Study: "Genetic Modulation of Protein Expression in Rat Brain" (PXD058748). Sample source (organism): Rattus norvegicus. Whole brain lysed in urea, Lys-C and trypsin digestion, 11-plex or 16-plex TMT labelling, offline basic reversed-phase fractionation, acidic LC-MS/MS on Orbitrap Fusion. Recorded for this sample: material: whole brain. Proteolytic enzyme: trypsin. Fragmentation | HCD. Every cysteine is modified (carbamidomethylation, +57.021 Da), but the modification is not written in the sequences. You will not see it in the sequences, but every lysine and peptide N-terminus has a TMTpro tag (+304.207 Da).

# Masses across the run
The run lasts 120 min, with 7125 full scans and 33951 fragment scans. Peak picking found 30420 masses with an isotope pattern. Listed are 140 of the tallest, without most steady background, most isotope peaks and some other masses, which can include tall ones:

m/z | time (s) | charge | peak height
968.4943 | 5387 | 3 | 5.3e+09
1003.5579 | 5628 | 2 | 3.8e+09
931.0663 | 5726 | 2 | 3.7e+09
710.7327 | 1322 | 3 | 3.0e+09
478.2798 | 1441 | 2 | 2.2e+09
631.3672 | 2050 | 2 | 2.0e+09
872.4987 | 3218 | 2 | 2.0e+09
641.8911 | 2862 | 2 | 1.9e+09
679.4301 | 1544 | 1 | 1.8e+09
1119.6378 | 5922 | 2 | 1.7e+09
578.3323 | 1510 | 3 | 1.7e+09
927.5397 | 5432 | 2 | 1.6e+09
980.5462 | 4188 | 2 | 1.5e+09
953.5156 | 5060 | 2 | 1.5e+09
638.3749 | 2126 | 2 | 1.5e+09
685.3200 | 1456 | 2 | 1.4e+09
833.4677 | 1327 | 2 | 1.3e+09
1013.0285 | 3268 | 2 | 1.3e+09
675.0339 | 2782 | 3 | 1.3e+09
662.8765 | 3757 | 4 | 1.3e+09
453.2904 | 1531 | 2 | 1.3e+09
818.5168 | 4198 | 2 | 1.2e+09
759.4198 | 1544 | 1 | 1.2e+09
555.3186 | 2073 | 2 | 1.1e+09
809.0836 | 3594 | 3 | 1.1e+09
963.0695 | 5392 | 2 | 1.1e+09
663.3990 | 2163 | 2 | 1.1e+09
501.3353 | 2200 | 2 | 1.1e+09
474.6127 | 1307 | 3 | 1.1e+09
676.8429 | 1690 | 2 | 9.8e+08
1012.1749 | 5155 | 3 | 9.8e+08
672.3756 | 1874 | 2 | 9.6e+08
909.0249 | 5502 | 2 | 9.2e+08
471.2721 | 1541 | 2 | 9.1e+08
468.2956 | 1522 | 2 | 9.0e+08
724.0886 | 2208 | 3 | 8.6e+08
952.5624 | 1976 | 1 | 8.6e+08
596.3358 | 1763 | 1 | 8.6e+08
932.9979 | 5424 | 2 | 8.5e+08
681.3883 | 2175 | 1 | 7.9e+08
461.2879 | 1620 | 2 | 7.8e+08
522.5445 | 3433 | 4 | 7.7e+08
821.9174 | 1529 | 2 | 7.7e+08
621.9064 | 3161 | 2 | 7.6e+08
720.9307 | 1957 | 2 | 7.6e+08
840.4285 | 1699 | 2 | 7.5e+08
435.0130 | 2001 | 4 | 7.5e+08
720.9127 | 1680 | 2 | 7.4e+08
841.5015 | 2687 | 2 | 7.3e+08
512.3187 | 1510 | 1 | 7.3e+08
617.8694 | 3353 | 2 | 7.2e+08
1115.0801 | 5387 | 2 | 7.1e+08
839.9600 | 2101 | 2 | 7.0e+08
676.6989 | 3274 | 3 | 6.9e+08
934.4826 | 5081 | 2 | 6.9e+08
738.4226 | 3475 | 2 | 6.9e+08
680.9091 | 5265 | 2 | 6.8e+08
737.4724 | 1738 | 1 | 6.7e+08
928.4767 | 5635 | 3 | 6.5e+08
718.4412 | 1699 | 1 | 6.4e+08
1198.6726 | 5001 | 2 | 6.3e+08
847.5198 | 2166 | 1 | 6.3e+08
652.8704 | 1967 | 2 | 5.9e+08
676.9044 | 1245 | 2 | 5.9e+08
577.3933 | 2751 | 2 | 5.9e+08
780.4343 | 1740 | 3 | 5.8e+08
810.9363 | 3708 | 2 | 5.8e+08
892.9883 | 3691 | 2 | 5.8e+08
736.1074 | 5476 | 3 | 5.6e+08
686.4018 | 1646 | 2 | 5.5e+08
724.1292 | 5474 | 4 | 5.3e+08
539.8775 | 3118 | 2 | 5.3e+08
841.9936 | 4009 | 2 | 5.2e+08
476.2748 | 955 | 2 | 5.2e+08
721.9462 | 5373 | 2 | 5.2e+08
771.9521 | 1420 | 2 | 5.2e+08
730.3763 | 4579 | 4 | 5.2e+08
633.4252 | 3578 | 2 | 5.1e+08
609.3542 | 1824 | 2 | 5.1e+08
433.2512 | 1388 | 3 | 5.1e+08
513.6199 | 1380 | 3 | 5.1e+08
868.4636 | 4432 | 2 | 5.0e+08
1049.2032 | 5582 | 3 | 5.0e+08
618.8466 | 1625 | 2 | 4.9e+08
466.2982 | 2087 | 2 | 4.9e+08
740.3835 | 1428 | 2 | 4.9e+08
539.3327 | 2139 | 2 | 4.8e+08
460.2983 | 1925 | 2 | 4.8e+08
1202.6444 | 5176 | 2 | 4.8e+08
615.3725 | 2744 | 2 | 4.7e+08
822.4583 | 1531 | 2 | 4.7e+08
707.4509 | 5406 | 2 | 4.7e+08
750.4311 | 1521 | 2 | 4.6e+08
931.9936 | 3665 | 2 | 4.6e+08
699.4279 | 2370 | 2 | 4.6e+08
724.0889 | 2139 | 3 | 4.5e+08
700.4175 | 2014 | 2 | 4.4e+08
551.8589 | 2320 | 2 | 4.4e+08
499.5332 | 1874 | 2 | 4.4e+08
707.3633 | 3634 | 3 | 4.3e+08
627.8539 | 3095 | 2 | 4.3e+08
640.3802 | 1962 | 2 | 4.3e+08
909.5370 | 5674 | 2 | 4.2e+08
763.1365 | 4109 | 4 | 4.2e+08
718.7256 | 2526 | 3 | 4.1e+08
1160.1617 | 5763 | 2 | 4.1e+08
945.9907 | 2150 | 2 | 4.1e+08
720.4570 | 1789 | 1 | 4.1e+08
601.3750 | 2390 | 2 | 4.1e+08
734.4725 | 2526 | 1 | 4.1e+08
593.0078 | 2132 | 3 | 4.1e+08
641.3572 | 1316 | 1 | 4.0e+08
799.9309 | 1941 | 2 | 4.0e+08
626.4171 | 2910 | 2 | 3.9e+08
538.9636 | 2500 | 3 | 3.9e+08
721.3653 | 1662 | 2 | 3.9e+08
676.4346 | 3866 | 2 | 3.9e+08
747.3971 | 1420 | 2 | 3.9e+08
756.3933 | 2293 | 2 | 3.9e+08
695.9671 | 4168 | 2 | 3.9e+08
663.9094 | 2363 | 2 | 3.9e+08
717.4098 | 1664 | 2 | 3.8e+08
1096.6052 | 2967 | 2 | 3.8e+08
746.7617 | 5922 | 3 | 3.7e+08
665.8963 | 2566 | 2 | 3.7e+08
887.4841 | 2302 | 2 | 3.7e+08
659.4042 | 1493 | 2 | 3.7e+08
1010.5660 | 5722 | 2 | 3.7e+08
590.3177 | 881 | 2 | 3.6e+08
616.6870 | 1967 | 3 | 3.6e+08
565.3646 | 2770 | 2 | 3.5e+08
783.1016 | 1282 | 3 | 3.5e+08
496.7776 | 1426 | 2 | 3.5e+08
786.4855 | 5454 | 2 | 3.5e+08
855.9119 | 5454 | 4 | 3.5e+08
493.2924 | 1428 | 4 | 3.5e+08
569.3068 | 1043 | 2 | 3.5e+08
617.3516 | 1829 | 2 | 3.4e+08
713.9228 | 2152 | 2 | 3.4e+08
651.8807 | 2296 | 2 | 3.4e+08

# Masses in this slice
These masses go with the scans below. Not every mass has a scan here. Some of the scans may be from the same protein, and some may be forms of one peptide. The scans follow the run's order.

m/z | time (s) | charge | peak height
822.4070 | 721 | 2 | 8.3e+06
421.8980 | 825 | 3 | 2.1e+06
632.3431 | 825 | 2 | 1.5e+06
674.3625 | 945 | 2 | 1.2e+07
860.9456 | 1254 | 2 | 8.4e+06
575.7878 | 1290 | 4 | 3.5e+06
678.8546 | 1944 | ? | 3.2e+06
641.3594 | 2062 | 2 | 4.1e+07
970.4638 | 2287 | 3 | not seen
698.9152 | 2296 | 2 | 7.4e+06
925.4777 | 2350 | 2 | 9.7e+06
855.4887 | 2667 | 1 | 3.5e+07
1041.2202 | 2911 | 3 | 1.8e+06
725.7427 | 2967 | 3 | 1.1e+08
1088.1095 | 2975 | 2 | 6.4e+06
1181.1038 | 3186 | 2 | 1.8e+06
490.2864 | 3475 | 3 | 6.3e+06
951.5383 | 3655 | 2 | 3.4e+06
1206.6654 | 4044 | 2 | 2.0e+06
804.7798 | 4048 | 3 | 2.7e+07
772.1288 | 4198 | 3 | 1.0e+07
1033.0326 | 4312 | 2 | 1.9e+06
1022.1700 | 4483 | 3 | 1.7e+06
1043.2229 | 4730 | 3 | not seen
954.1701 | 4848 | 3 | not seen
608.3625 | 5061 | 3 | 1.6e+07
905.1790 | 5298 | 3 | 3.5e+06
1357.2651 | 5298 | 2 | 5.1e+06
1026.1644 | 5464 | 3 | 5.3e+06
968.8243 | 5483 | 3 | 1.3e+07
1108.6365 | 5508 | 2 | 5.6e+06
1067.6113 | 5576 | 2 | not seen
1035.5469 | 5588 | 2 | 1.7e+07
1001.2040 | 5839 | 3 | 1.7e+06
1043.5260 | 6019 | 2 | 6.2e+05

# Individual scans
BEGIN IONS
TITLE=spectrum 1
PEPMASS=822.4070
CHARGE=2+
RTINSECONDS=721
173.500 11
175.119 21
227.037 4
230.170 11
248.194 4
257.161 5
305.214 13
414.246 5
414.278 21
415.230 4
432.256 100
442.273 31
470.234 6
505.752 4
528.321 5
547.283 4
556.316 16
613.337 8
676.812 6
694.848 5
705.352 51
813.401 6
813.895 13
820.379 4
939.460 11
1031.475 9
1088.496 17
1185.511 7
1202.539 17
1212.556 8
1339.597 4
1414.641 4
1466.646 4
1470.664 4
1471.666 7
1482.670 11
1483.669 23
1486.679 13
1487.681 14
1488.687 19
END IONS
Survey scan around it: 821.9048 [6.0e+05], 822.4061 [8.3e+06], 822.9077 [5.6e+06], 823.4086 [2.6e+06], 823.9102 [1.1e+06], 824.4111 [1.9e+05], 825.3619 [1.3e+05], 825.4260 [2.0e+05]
Top candidate: HNGPNDASDGTVR
Certainty: near certain, 99%
Marked peaks: 175.119 [y1], 257.161 [y2-NH3], 305.214 [whole tag], 414.246 [y4-H2O], 414.278 [a1], 415.230 [y4-NH3], 432.256 [y4], 442.273 [b1], 470.234 [b6++], 505.752 [b7++], 528.321 [a2], 547.283 [y5], 556.316 [b2], 613.337 [b3], 676.812 [b11-H2O++], 705.352 [y7], 813.401 [p-H2O++], 813.895 [p-NH3++], 820.379 [y8], 939.460 [b6], 1031.475 [y10], 1088.496 [y11], 1185.511 [y12-NH3], 1202.539 [y12], 1212.556 [b9]

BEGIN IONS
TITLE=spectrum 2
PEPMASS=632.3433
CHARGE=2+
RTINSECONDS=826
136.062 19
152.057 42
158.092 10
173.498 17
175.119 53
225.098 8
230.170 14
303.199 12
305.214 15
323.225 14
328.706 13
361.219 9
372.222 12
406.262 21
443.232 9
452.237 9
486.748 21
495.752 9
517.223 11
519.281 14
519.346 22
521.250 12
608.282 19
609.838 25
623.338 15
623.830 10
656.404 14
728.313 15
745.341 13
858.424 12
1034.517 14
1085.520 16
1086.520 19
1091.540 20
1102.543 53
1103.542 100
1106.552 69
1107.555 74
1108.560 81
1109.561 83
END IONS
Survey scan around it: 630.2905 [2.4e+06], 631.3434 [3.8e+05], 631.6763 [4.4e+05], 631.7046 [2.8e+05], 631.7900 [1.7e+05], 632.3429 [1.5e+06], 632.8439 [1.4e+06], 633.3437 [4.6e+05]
Top candidate: TLHSCSVR
Certainty: near certain, 99%
Marked peaks: 158.092 [y1-NH3], 175.119 [y1], 305.214 [whole tag], 361.219 [y3], 372.222 [b4++], 406.262 [b1], 443.232 [b5-H2O++], 452.237 [b5++], 486.748 [b6-H2O++], 495.752 [b6++], 519.346 [b2], 521.250 [y4], 608.282 [y5], 623.338 [p-H2O++], 623.830 [p-NH3++], 656.404 [b3], 728.313 [y6-NH3], 745.341 [y6], 858.424 [y7]

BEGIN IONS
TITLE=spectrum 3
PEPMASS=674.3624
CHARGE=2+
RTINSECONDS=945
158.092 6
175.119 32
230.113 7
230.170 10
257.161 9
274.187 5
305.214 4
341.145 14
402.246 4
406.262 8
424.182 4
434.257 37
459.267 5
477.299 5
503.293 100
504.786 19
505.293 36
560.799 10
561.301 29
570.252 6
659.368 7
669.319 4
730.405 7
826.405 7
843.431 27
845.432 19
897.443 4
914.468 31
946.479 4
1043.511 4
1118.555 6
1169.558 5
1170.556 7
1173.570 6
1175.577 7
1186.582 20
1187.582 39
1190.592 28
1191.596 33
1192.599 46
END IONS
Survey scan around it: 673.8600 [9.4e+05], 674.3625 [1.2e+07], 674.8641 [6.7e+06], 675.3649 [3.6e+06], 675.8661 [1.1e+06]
Top candidate: EAPGADTQVR
Certainty: near certain, 99%
Marked peaks: 158.092 [y1-NH3], 175.119 [y1], 230.113 [int(TQ)], 257.161 [y2-NH3], 274.187 [y2], 305.214 [whole tag], 341.145 [int(PGAD)], 402.246 [y3], 406.262 [a1], 434.257 [b1], 477.299 [a2], 503.293 [y4], 505.293 [b2], 570.252 [int(PGADTQ)], 659.368 [b4], 730.405 [b5], 826.405 [y8-NH3], 843.431 [y8], 845.432 [b6], 897.443 [y9-NH3], 914.468 [y9], 946.479 [b7]

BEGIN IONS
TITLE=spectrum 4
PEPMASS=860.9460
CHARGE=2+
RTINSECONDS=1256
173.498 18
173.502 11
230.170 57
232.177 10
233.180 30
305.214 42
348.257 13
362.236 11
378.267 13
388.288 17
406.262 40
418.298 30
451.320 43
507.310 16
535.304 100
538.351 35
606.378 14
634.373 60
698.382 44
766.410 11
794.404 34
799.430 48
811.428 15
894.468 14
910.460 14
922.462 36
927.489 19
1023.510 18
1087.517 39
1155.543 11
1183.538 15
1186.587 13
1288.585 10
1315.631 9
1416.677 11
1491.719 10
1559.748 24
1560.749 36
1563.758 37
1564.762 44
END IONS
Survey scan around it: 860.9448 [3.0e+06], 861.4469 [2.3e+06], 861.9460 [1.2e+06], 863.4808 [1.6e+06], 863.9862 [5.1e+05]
Top candidate: TEVCQTCSK
Certainty: near certain, 99%
Marked peaks: 305.214 [whole tag], 378.267 [a1], 406.262 [b1], 451.320 [y1], 507.310 [a2], 535.304 [b2], 538.351 [y2], 606.378 [a3], 634.373 [b3], 698.382 [y3], 766.410 [a4], 794.404 [b4], 799.430 [y4], 894.468 [a5], 910.460 [y5-NH3], 922.462 [b5], 927.489 [y5], 1023.510 [b6], 1087.517 [y6], 1155.543 [a7], 1183.538 [b7], 1186.587 [y7], 1315.631 [y8]

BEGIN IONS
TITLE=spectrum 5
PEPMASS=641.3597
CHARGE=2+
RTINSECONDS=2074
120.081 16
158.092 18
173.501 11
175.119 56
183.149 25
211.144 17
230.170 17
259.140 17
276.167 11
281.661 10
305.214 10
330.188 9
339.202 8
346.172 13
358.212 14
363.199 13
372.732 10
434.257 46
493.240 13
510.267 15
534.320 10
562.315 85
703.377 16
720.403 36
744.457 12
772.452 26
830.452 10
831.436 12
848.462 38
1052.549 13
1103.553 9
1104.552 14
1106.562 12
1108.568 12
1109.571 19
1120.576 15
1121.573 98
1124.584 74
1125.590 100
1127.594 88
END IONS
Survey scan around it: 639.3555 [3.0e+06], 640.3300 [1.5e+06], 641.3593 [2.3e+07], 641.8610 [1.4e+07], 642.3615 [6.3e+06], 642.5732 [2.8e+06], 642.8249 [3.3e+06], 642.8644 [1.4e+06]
Top candidate: EQPIFSTR
Certainty: near certain, 99%
Marked peaks: 120.081 [immonium F], 158.092 [y1-NH3], 175.119 [y1], 183.149 [int(PI-CO)], 211.144 [int(PI)], 259.140 [y2-NH3], 276.167 [y2], 305.214 [whole tag], 339.202 [int(QPI)], 346.172 [y3-NH3], 358.212 [int(PIF)], 363.199 [y3], 434.257 [b1], 493.240 [y4-NH3], 510.267 [y4], 534.320 [a2], 562.315 [b2], 703.377 [y6-NH3], 720.403 [y6], 744.457 [a4], 772.452 [b4], 830.452 [y7-H2O], 831.436 [y7-NH3], 848.462 [y7]

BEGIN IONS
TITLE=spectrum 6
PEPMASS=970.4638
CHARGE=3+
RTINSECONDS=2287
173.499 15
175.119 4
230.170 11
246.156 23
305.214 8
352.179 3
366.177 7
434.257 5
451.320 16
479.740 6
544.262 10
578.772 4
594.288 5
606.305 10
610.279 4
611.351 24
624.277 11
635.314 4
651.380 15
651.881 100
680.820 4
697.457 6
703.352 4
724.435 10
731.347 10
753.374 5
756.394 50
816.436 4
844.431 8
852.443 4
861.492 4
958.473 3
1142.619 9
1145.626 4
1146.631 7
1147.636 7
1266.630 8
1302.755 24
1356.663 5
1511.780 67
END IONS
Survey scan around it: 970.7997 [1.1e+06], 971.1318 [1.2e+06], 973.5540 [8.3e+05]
Top candidate: ECHINECLVNNGGCSHICK
Certainty: near certain, 99%
Marked peaks: 305.214 [whole tag], 366.177 [b3++], 434.257 [b1], 451.320 [y1], 479.740 [b5++], 544.262 [b6++], 594.288 [b2], 611.351 [y2], 624.277 [b7++], 680.820 [b8++], 703.352 [a3], 724.435 [y3], 731.347 [b3], 816.436 [a4], 844.431 [b4], 861.492 [y4], 958.473 [b5]

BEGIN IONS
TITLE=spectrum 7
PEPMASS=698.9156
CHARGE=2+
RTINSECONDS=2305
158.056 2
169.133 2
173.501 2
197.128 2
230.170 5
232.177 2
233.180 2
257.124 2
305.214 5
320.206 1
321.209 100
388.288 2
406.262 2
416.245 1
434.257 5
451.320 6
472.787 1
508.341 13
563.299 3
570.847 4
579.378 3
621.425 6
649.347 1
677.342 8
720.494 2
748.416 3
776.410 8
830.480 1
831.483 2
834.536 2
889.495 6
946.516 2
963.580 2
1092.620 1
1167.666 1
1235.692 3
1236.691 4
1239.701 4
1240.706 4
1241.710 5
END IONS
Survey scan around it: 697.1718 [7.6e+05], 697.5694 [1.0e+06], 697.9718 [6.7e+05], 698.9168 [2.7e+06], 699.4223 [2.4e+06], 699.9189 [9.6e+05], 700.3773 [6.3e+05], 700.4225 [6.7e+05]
Top candidate: EENVLGK
Certainty: near certain, 99%
Marked peaks: 305.214 [whole tag], 406.262 [a1], 434.257 [b1], 451.320 [y1], 508.341 [y2], 563.299 [b2], 621.425 [y3], 649.347 [a3], 677.342 [b3], 720.494 [y4], 748.416 [a4], 776.410 [b4], 834.536 [y5], 889.495 [b5], 946.516 [b6], 963.580 [y6]

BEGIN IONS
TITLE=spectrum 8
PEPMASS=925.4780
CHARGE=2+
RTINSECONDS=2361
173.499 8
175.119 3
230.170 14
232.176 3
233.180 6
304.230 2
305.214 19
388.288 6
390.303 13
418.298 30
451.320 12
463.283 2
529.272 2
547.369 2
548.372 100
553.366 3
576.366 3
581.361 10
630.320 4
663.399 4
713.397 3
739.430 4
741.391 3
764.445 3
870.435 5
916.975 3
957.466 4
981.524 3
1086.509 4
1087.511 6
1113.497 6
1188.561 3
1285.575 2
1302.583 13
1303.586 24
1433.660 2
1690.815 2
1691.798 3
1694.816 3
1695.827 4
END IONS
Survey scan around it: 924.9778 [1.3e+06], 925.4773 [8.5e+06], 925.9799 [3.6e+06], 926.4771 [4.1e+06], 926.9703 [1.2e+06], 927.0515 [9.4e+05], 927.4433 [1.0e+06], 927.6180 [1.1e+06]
Top candidate: LYCESETDPK
Certainty: near certain, 99%
Marked peaks: 305.214 [whole tag], 390.303 [a1], 418.298 [b1], 451.320 [y1], 548.372 [y2], 553.366 [a2], 581.361 [b2], 663.399 [y3], 713.397 [a3], 741.391 [b3], 764.445 [y4], 870.435 [b4], 957.466 [b5], 1086.509 [b6], 1302.583 [b8]

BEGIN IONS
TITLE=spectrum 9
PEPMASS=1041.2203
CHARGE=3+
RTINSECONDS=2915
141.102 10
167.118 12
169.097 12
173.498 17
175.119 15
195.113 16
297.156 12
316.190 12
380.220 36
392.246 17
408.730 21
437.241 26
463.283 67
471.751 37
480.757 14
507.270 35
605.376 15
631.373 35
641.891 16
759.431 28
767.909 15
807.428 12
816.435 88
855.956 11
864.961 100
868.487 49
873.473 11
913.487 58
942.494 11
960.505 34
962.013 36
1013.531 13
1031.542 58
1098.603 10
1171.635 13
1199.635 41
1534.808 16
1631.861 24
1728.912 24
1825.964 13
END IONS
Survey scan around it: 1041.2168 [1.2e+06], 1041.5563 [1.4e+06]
Top candidate: SAPAQGGSAPAPPPPPTHTVQHEGFLLR
Certainty: near certain, 99%
Marked peaks: 141.102 [int(AP-CO)], 167.118 [int(PP-CO)], 169.097 [int(AP)], 175.119 [y1], 195.113 [int(PP)], 297.156 [int(PAQ)], 392.246 [b1], 463.283 [b2], 605.376 [y5], 631.373 [b4], 759.431 [b5], 767.909 [y13++], 807.428 [y14-H2O++], 816.435 [y14++], 855.956 [y15-H2O++], 864.961 [y15++], 873.473 [b7], 913.487 [y16++], 942.494 [b8-H2O], 960.505 [b8], 962.013 [b18++], 1013.531 [b9-H2O], 1031.542 [b9], 1098.603 [y9], 1171.635 [a11], 1199.635 [b11], 1534.808 [y13], 1631.861 [y14], 1728.912 [y15], 1825.964 [y16]

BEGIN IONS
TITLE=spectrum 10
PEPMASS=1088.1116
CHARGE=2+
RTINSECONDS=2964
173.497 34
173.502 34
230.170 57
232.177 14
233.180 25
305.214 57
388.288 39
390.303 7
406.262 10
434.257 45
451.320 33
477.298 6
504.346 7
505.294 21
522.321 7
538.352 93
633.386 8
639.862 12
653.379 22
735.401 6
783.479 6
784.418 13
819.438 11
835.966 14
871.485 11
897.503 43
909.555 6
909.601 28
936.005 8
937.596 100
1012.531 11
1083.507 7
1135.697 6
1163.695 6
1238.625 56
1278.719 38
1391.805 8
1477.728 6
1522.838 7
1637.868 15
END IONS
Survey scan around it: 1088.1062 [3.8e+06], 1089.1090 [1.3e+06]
Top candidate: EAKPEDLMDSK
Certainty: near certain, 99%
Marked peaks: 305.214 [whole tag], 406.262 [a1], 434.257 [b1], 451.320 [y1], 477.298 [a2], 504.346 [int(AK)], 505.294 [b2], 538.352 [y2], 639.862 [b6++], 653.379 [y3], 784.418 [y4], 819.438 [b9++], 835.966 [y9++], 871.485 [y10++], 897.503 [y5], 909.601 [a3], 937.596 [b3], 1012.531 [y6], 1135.697 [a5], 1163.695 [b5], 1238.625 [y8], 1278.719 [b6], 1391.805 [b7], 1522.838 [b8], 1637.868 [b9]

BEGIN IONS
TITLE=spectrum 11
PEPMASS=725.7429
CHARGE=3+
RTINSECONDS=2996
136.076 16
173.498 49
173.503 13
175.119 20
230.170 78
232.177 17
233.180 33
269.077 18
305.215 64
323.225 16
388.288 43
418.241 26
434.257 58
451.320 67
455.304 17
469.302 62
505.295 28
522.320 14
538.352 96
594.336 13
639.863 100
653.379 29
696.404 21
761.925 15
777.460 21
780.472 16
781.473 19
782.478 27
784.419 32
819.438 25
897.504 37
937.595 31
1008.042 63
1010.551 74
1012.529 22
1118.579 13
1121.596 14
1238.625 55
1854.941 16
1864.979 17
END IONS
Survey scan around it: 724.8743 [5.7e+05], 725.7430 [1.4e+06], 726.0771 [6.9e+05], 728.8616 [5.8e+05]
The same neutral mass as scan 10, in a different charge state. The peaks in common include that scan's b9++, y1, y2, y3, y4, y5, y6 and y8.
Top candidate: EAKPEDLMDSK
Certainty: very likely, 95%
Other possibilities: EAKPDELMDSK (long shot, 5%)
Different peptides fit this precursor.
Marked peaks (first sequence): 305.215 [whole tag], 434.257 [b1], 451.320 [y1], 469.302 [b3++], 505.295 [b2], 538.352 [y2], 639.863 [b6++], 653.379 [y3], 696.404 [b7++], 761.925 [b8++], 784.419 [y4], 819.438 [b9++], 897.504 [y5], 937.595 [b3], 1012.529 [y6], 1238.625 [y8]

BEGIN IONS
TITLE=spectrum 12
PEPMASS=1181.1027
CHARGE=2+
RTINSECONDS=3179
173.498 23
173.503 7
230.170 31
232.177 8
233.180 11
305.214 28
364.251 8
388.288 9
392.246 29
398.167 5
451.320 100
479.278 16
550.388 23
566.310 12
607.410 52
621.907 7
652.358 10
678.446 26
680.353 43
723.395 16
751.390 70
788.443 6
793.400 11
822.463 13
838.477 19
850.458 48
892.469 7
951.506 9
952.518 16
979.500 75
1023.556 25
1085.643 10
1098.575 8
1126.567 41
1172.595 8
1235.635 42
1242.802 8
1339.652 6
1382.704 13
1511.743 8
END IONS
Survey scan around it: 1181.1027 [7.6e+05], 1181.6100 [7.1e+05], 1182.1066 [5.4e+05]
Top candidate: SSSNAVEFPDANCAGVK
Certainty: near certain, 99%
Marked peaks: 305.214 [whole tag], 364.251 [a1], 392.246 [b1], 398.167 [int(PDAN)], 451.320 [y1], 479.278 [b2], 550.388 [y2], 566.310 [b3], 607.410 [y3], 652.358 [a4], 678.446 [y4], 680.353 [b4], 723.395 [a5], 751.390 [b5], 822.463 [a6], 838.477 [y5], 850.458 [b6], 951.506 [a7], 952.518 [y6], 979.500 [b7], 1023.556 [y7], 1098.575 [a8], 1126.567 [b8], 1172.595 [p-NH3++], 1235.635 [y9], 1382.704 [y10], 1511.743 [y11]

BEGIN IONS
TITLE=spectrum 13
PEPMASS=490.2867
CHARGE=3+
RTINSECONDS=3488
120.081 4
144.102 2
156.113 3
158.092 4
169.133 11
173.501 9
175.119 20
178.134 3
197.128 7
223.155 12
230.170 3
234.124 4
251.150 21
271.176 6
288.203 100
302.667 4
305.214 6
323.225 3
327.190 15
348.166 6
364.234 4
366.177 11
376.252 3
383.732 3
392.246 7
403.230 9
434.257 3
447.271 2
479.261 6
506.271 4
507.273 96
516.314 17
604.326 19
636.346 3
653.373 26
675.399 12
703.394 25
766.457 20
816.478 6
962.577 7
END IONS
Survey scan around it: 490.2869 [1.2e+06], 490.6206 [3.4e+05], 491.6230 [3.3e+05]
Top candidate: SDPVLHIDLR
Certainty: near certain, 99%
Marked peaks: 158.092 [y1-NH3], 169.133 [int(PV-CO)], 175.119 [y1], 197.128 [int(PV)], 223.155 [int(LH-CO)], 251.150 [int(LH)], 271.176 [y2-NH3], 288.203 [y2], 305.214 [whole tag], 327.190 [y5++], 364.234 [int(LHI)], 366.177 [int(HID)], 383.732 [y6++], 392.246 [b1], 403.230 [y3], 447.271 [int(PVLH)], 479.261 [int(LHID)], 507.273 [b2], 516.314 [y4], 604.326 [b3], 636.346 [y5-NH3], 653.373 [y5], 675.399 [a4], 703.394 [b4], 766.457 [y6], 816.478 [b5], 962.577 [y8]

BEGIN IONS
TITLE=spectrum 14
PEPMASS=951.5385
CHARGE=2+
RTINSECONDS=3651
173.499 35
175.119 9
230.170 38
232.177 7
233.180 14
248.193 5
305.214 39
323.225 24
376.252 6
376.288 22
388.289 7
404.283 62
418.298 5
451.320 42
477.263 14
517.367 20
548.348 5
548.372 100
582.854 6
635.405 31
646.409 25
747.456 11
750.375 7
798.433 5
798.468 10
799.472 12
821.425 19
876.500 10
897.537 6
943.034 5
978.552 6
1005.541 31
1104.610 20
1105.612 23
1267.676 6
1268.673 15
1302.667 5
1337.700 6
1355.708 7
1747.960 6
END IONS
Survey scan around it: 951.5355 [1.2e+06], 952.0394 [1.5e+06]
Top candidate: VLETEEVYSPK
Certainty: near certain, 99%
Marked peaks: 305.214 [whole tag], 376.288 [a1], 404.283 [b1], 451.320 [y1], 517.367 [b2], 548.372 [y2], 635.405 [y3], 646.409 [b3], 747.456 [b4], 798.468 [y4], 876.500 [b5], 897.537 [y5], 943.034 [p-NH3++], 1005.541 [b6], 1104.610 [b7], 1105.612 [b7 iso1], 1267.676 [b8]

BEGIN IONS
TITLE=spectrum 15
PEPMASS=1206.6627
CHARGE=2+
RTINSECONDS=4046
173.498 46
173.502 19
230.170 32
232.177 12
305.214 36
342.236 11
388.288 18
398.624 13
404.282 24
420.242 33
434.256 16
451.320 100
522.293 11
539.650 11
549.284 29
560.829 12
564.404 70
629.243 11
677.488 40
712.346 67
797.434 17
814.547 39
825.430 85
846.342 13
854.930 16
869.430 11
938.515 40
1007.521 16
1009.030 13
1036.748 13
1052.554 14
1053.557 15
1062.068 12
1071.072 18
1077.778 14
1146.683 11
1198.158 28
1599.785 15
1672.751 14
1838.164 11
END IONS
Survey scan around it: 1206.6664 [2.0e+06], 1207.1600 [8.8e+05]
Top candidate: DEYLINSQTTEHIIK
Certainty: near certain, 99%
Marked peaks: 305.214 [whole tag], 420.242 [b1], 451.320 [y1], 549.284 [b2], 564.404 [y2], 677.488 [y3], 712.346 [b3], 797.434 [a4], 814.547 [y4], 825.430 [b4], 938.515 [b5], 1052.554 [b6], 1053.557 [b6 iso1], 1198.158 [p-NH3++]

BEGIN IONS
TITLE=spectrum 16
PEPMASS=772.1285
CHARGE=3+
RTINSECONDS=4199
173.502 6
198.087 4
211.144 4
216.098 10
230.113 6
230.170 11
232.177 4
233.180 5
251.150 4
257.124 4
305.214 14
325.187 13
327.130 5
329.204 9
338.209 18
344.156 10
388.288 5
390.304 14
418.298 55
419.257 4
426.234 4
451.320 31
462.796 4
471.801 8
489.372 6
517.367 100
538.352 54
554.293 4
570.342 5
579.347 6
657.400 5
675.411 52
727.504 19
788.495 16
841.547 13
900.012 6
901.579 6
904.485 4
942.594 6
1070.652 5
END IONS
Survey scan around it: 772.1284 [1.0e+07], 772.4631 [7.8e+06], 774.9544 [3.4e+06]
Top candidate: LVPLNTQSQQLIHSK
Certainty: near certain, 99%
Marked peaks: 198.087 [int(NT-H2O)], 211.144 [int(PL)], 216.098 [int(NT)], 230.113 [int(TQ)], 251.150 [int(IH)], 257.124 [int(QQ)], 305.214 [whole tag], 325.187 [int(PLN)], 329.204 [y3-H2O++], 338.209 [y3++], 344.156 [int(NTQ)], 390.304 [a1], 418.298 [b1], 426.234 [int(PLNT)], 451.320 [y1], 489.372 [a2], 517.367 [b2], 538.352 [y2], 554.293 [int(PLNTQ)], 570.342 [y7-H2O++], 579.347 [y7++], 657.400 [y3-H2O], 675.411 [y3], 727.504 [b4], 788.495 [y4], 841.547 [b5], 901.579 [y5], 942.594 [b6], 1070.652 [b7]

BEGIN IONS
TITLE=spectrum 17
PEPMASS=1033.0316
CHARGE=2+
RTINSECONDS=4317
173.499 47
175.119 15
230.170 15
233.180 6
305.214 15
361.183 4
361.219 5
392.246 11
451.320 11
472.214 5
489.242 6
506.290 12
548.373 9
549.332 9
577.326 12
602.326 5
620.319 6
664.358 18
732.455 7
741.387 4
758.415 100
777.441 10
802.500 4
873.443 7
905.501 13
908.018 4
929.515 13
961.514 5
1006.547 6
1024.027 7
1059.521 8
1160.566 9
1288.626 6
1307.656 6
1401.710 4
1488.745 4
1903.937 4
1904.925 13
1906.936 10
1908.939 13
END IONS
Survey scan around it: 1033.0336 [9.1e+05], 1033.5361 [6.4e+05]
Top candidate: SNASIQTWDGVLQGER
Certainty: near certain, 99%
Marked peaks: 175.119 [y1], 305.214 [whole tag], 361.183 [y3], 392.246 [b1], 472.214 [y4-NH3], 489.242 [y4], 506.290 [b2], 549.332 [a3], 577.326 [b3], 602.326 [y5], 664.358 [b4], 741.387 [y7-NH3], 758.415 [y7], 777.441 [b5], 873.443 [y8], 905.501 [b6], 1006.547 [b7], 1024.027 [p-H2O++], 1059.521 [y9], 1160.566 [y10], 1288.626 [y11], 1307.656 [b9], 1401.710 [y12], 1488.745 [y13]

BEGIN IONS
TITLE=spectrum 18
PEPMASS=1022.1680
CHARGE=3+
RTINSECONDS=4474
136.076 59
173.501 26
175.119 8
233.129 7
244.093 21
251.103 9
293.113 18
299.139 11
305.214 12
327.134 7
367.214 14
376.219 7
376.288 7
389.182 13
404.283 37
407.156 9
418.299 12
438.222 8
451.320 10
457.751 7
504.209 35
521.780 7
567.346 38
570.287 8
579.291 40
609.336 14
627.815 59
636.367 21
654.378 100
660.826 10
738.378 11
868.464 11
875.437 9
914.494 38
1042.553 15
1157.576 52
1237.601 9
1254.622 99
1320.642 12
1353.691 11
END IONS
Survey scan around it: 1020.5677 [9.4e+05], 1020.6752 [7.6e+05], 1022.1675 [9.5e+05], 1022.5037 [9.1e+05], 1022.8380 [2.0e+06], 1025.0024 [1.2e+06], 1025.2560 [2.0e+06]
Top candidate: VYSPYQDYYEVVPPNAHEATYVR
Certainty: near certain, 99%
Marked peaks: 136.076 [immonium Y], 175.119 [y1], 244.093 [int(QD)], 251.103 [int(YS)], 293.113 [int(YE)], 299.139 [int(YY-CO)], 305.214 [whole tag], 327.134 [int(YY)], 376.288 [a1], 389.182 [int(PYQ)], 404.283 [b1], 407.156 [int(YQD)], 438.222 [y7++], 504.209 [int(PYQD)], 567.346 [b2], 570.287 [y10-H2O++], 579.291 [y10++], 609.336 [y5], 627.815 [y11++], 636.367 [b3-H2O], 654.378 [b3], 738.378 [y6], 875.437 [y7], 914.494 [b5], 1042.553 [b6], 1157.576 [b7], 1237.601 [y11-NH3], 1254.622 [y11], 1320.642 [b8], 1353.691 [y12]

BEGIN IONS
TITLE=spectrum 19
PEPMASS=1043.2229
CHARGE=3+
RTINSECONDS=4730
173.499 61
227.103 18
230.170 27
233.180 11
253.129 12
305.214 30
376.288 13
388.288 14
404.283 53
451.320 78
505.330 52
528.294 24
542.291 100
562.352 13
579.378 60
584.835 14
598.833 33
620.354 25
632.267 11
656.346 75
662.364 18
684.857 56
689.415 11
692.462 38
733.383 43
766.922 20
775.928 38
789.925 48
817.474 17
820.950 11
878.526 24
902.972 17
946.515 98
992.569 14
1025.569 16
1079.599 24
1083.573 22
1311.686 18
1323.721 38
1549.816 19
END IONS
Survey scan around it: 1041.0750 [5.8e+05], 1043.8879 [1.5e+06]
Top candidate: VTPSQEHLDGPLPEPFSNGEIQK
Certainty: near certain, 99%
Marked peaks: 227.103 [int(PE)], 305.214 [whole tag], 376.288 [a1], 404.283 [b1], 451.320 [y1], 505.330 [b2], 542.291 [b7++], 562.352 [y2-NH3], 579.378 [y2], 598.833 [b8++], 632.267 [int(PFSNGE)], 656.346 [b9++], 662.364 [y9++], 684.857 [b10++], 689.415 [b4], 692.462 [y3], 733.383 [b11++], 789.925 [b12++], 817.474 [b5], 878.526 [y5], 902.972 [b14++], 946.515 [b6], 992.569 [y6], 1079.599 [y7], 1083.573 [b7], 1311.686 [b9], 1323.721 [y9], 1549.816 [y11]

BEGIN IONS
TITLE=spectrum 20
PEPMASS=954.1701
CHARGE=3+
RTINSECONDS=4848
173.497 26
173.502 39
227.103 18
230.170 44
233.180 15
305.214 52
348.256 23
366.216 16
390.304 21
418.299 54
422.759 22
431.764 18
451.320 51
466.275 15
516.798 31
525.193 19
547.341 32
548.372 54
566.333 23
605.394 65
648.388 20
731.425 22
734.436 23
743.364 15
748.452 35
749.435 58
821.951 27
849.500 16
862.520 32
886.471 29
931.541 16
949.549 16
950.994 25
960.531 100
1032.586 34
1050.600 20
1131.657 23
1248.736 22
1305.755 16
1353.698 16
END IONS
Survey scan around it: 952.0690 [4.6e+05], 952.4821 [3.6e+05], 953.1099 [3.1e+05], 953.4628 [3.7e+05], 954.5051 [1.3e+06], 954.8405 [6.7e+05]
Top candidate: LETTISTVVGAHEEEPEEGPK
Certainty: near certain, 99%
Marked peaks: 227.103 [int(EP)], 305.214 [whole tag], 390.304 [a1], 418.299 [b1], 451.320 [y1], 525.193 [int(HEEE)], 547.341 [b2], 548.372 [y2], 605.394 [y3], 648.388 [b3], 731.425 [b4-H2O], 734.436 [y4], 749.435 [b4], 821.951 [b13++], 862.520 [b5], 886.471 [b14++], 931.541 [b6-H2O], 949.549 [b6], 950.994 [b15++], 960.531 [y6], 1032.586 [b7-H2O], 1050.600 [b7], 1131.657 [b8-H2O], 1248.736 [b9], 1305.755 [b10]

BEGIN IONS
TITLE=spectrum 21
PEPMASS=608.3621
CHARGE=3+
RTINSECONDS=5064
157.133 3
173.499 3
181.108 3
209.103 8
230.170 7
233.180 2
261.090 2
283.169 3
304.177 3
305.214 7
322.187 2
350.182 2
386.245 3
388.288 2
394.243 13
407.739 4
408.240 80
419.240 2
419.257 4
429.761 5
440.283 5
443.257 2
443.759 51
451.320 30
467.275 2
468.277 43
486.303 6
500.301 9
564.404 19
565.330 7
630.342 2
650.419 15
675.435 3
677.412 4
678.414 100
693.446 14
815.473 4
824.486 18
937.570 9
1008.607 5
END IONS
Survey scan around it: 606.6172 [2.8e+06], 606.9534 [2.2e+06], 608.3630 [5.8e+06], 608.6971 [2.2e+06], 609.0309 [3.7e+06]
Top candidate: YPLHAIMEIK
Certainty: near certain, 99%
Marked peaks: 181.108 [int(HA-CO)], 209.103 [int(HA)], 261.090 [int(ME)], 305.214 [whole tag], 322.187 [int(LHA)], 408.240 [b4++], 419.240 [int(PLHA)], 440.283 [a1], 443.759 [b5++], 451.320 [y1], 468.277 [b1], 500.301 [b6++], 564.404 [y2], 565.330 [b2], 630.342 [b8++], 650.419 [a3], 675.435 [y3-H2O], 678.414 [b3], 693.446 [y3], 815.473 [b4], 824.486 [y4], 937.570 [y5], 1008.607 [y6]

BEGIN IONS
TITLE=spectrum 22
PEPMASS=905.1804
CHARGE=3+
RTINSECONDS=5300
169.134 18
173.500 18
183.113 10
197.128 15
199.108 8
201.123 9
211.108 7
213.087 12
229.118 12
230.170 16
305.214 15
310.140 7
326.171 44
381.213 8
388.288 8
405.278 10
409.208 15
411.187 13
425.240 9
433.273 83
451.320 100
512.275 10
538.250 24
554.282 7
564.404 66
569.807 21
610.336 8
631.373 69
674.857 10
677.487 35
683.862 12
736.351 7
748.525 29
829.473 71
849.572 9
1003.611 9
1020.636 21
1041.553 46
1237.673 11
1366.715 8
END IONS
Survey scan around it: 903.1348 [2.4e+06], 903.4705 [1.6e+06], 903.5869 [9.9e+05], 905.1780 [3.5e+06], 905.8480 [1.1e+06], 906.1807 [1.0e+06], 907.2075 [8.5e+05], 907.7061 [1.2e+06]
Top candidate: QPTPTPDPVEVEVGNTALLK
Certainty: near certain, 99%
Marked peaks: 169.134 [int(PV-CO)], 197.128 [int(PV)], 199.108 [int(PT)], 201.123 [int(VE-CO)], 211.108 [int(VE-H2O)], 213.087 [int(PD)], 229.118 [int(VE)], 305.214 [whole tag], 310.140 [int(PDP)], 326.171 [int(PVE)], 405.278 [a1], 409.208 [int(PDPV)], 411.187 [int(PTPD)], 425.240 [int(PVEV)], 433.273 [b1], 451.320 [y1], 538.250 [int(PDPVE)], 554.282 [int(PVEVE)], 564.404 [y2], 631.373 [b3], 677.487 [y3], 748.525 [y4], 829.473 [b5], 849.572 [y5], 1003.611 [y7-NH3], 1020.636 [y7], 1041.553 [b7], 1237.673 [b9], 1366.715 [b10]

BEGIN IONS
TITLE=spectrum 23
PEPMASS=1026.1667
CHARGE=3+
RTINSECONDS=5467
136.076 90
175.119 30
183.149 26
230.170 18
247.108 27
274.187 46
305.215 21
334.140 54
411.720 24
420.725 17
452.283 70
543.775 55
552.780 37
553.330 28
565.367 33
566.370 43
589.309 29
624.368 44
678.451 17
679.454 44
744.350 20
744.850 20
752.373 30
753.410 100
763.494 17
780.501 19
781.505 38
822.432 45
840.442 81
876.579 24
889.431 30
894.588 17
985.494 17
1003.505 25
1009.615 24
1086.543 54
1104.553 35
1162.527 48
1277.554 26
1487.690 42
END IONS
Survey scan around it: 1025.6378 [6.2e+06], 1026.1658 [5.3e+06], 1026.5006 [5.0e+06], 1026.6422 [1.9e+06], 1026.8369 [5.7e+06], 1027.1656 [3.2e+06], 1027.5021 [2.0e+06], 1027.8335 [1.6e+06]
Top candidate: FTAESYTVLGDTPIDSGEHYWEVR
Certainty: near certain, 99%
Marked peaks: 136.076 [immonium Y], 175.119 [y1], 274.187 [y2], 305.215 [whole tag], 452.283 [b1], 553.330 [b2], 589.309 [y4], 624.368 [b3], 744.350 [y12++], 744.850 [y12++ iso1], 752.373 [y5], 753.410 [b4], 822.432 [b5-H2O], 840.442 [b5], 889.431 [y6], 985.494 [b6-H2O], 1003.505 [b6], 1086.543 [b7-H2O], 1104.553 [b7], 1162.527 [y9], 1277.554 [y10], 1487.690 [y12]

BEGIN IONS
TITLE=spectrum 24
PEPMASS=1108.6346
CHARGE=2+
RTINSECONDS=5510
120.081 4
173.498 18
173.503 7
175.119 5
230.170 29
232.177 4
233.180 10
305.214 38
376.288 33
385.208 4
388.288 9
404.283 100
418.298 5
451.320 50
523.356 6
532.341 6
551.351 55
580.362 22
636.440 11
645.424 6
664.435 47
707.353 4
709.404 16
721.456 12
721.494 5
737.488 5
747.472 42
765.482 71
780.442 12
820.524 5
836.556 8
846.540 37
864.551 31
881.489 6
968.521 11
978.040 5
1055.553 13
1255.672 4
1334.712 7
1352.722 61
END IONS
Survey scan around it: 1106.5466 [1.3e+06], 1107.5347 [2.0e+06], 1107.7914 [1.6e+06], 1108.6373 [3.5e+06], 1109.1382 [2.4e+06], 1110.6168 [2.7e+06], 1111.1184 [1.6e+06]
Top candidate: VFLTVPSLSSTAEEK
Certainty: near certain, 99%
Marked peaks: 120.081 [immonium F], 305.214 [whole tag], 376.288 [a1], 385.208 [int(TVPS)], 404.283 [b1], 451.320 [y1], 523.356 [a2], 551.351 [b2], 580.362 [y2], 636.440 [a3], 664.435 [b3], 709.404 [y3], 737.488 [a4], 747.472 [b4-H2O], 765.482 [b4], 780.442 [y4], 836.556 [a5], 846.540 [b5-H2O], 864.551 [b5], 881.489 [y5], 968.521 [y6], 1055.553 [y7], 1255.672 [y9], 1334.712 [y10-H2O], 1352.722 [y10]

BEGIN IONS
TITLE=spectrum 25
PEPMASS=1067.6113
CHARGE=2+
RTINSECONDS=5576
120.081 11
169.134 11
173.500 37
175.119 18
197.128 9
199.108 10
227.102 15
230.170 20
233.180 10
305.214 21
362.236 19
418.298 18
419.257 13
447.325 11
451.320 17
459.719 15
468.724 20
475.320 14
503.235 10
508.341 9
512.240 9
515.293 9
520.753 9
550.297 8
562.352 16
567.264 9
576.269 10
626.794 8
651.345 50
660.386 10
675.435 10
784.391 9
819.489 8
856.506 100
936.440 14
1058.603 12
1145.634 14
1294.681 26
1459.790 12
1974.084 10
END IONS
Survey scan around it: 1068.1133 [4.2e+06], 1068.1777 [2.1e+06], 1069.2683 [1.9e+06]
Top candidate: GLSLGSAVSSPVLFSPVGR
Certainty: near certain, 99%
Marked peaks: 120.081 [immonium F], 175.119 [y1], 305.214 [whole tag], 362.236 [b1], 447.325 [a2], 475.320 [b2], 515.293 [y5], 562.352 [b3], 675.435 [b4], 819.489 [b6], 856.506 [y8-H2O], 1058.603 [y10], 1145.634 [y11], 1459.790 [y15]

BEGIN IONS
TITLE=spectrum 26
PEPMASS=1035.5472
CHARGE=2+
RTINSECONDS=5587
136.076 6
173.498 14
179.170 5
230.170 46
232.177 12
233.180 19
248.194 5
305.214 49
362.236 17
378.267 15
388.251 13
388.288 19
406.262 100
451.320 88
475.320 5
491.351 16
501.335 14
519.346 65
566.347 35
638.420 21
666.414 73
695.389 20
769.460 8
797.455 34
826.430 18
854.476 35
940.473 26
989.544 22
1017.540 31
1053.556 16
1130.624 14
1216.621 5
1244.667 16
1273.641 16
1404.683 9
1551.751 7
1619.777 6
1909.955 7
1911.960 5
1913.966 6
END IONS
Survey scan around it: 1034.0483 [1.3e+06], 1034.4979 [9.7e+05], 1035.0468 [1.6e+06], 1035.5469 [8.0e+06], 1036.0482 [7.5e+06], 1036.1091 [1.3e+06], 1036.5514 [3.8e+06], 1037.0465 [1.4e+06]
Top candidate: TIFMGYLNMEDK
Certainty: near certain, 99%
Marked peaks: 136.076 [immonium Y], 305.214 [whole tag], 378.267 [a1], 406.262 [b1], 451.320 [y1], 491.351 [a2], 501.335 [b2-H2O], 519.346 [b2], 566.347 [y2], 638.420 [a3], 666.414 [b3], 695.389 [y3], 769.460 [a4], 797.455 [b4], 826.430 [y4], 854.476 [b5], 940.473 [y5], 989.544 [a6], 1017.540 [b6], 1053.556 [y6], 1130.624 [b7], 1216.621 [y7], 1244.667 [b8], 1273.641 [y8], 1404.683 [y9], 1551.751 [y10], 1619.777 [b11]

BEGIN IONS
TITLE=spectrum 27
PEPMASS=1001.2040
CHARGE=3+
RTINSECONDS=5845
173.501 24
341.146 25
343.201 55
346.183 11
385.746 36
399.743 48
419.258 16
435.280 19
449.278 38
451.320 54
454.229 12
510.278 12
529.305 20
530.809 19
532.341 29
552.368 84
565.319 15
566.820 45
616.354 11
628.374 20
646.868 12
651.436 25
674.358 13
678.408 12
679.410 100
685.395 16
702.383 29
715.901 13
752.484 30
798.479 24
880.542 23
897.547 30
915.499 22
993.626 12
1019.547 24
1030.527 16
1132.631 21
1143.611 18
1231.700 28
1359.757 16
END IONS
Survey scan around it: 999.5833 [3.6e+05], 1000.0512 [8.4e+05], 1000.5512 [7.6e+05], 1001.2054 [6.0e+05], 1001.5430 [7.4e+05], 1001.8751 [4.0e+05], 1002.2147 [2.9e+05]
Top candidate: SHVGLVYSQQINEVLDQLTNLNGR
Certainty: near certain, 99%
Marked peaks: 343.201 [b4++], 346.183 [y3], 399.743 [b5++], 449.278 [b6++], 529.305 [b2], 530.809 [b7++], 565.319 [b8-H2O++], 628.374 [b3], 674.358 [y6], 685.395 [b4], 702.383 [b10++], 798.479 [b5], 897.547 [b6], 915.499 [y8], 1030.527 [y9], 1143.611 [y10]

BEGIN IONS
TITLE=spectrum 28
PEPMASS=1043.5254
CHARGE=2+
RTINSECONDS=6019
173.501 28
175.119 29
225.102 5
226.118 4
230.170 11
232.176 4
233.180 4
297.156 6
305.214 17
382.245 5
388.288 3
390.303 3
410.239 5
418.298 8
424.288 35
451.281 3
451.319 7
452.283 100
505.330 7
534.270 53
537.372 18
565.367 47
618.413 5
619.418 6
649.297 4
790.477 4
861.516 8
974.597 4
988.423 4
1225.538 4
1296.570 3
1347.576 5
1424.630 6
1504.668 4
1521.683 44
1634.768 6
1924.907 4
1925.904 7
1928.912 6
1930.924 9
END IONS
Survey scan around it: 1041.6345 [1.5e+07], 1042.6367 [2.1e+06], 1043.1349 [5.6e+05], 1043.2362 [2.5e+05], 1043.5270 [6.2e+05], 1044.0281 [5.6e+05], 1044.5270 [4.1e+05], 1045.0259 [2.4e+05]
Top candidate: FIPGAALNSMMDMLDR
Certainty: near certain, 99%
Marked peaks: 175.119 [y1], 226.118 [int(PGA)], 297.156 [int(PGAA)], 305.214 [whole tag], 410.239 [int(PGAAL)], 424.288 [a1], 452.283 [b1], 534.270 [y4], 537.372 [a2], 565.367 [b2], 649.297 [y5], 790.477 [b5], 861.516 [b6], 974.597 [b7], 1225.538 [y10], 1296.570 [y11], 1424.630 [y13], 1504.668 [y14-NH3], 1521.683 [y14], 1634.768 [y15]

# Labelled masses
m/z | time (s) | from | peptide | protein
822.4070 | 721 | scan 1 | HNGPNDASDGTVR | Hnrnph3
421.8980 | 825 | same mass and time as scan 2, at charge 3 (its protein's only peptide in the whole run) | TLHSCSVR | Copb1 (rests on one peptide)
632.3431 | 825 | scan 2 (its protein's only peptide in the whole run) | TLHSCSVR | Copb1 (rests on one peptide)
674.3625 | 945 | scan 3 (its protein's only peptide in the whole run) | EAPGADTQVR | Cacna1b (rests on one peptide)
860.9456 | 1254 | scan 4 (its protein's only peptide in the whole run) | TEVCQTCSK | Rbm22 (rests on one peptide)
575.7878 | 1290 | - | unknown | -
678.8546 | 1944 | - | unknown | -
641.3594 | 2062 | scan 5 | EQPIFSTR | Homer3 (or a close relative)
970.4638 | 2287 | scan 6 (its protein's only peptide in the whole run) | ECHINECLVNNGGCSHICK | Vldlr (rests on one peptide)
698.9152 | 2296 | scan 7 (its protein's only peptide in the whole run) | EENVLGK | Baz1b (rests on one peptide)
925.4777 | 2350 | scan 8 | LYCESETDPK | Iars2
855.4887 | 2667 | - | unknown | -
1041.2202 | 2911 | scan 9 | SAPAQGGSAPAPPPPPTHTVQHEGFLLR | Sptbn4
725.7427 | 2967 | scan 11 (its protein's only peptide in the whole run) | EAKPEDLMDSK | Vapb (rests on one peptide)
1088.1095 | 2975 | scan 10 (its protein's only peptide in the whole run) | EAKPEDLMDSK | Vapb (rests on one peptide)
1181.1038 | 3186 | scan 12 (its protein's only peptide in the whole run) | SSSNAVEFPDANCAGVK | Luzp1 (rests on one peptide)
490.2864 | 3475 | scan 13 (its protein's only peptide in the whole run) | SDPVLHIDLR | Ppcdc (rests on one peptide)
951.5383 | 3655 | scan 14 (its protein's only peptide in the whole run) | VLETEEVYSPK | Grk5 (rests on one peptide)
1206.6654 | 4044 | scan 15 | DEYLINSQTTEHIIK | Iars2
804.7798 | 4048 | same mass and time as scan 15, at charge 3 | DEYLINSQTTEHIIK | Iars2
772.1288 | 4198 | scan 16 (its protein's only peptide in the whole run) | LVPLNTQSQQLIHSK | Trappc10 (rests on one peptide)
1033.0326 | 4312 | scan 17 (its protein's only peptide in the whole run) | SNASIQTWDGVLQGER | Adarb1 (rests on one peptide)
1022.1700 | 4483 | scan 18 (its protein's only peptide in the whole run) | VYSPYQDYYEVVPPNAHEATYVR | Plekhb1 (rests on one peptide)
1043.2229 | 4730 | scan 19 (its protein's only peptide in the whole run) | VTPSQEHLDGPLPEPFSNGEIQK | Nherf1 (rests on one peptide)
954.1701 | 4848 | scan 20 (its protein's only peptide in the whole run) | LETTISTVVGAHEEEPEEGPK | Tacr1 (rests on one peptide)
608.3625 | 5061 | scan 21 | YPLHAIMEIK | Wfs1
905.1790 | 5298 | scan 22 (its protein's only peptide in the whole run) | QPTPTPDPVEVEVGNTALLK | Mcam (rests on one peptide)
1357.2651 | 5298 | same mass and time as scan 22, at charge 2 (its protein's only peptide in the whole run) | QPTPTPDPVEVEVGNTALLK | Mcam (rests on one peptide)
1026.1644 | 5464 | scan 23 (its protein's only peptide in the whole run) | FTAESYTVLGDTPIDSGEHYWEVR | Fsd1 (rests on one peptide)
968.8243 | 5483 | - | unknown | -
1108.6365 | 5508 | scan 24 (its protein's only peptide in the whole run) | VFLTVPSLSSTAEEK | Lama4 (rests on one peptide)
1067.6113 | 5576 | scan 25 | GLSLGSAVSSPVLFSPVGR | Nup133
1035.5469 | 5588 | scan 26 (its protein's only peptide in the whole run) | TIFMGYLNMEDK | Acsbg1 (rests on one peptide)
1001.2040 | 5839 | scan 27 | SHVGLVYSQQINEVLDQLTNLNGR | Madd
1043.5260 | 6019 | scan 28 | FIPGAALNSMMDMLDR | Iars2

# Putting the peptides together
- Scans 8, 15 and 28: 3 peptides of Isoleucine--tRNA ligase, mitochondrial (Iars2, A0A0G2K261). These scans cover residues 501-516, 541-555 and 806-815 of its 986 residues.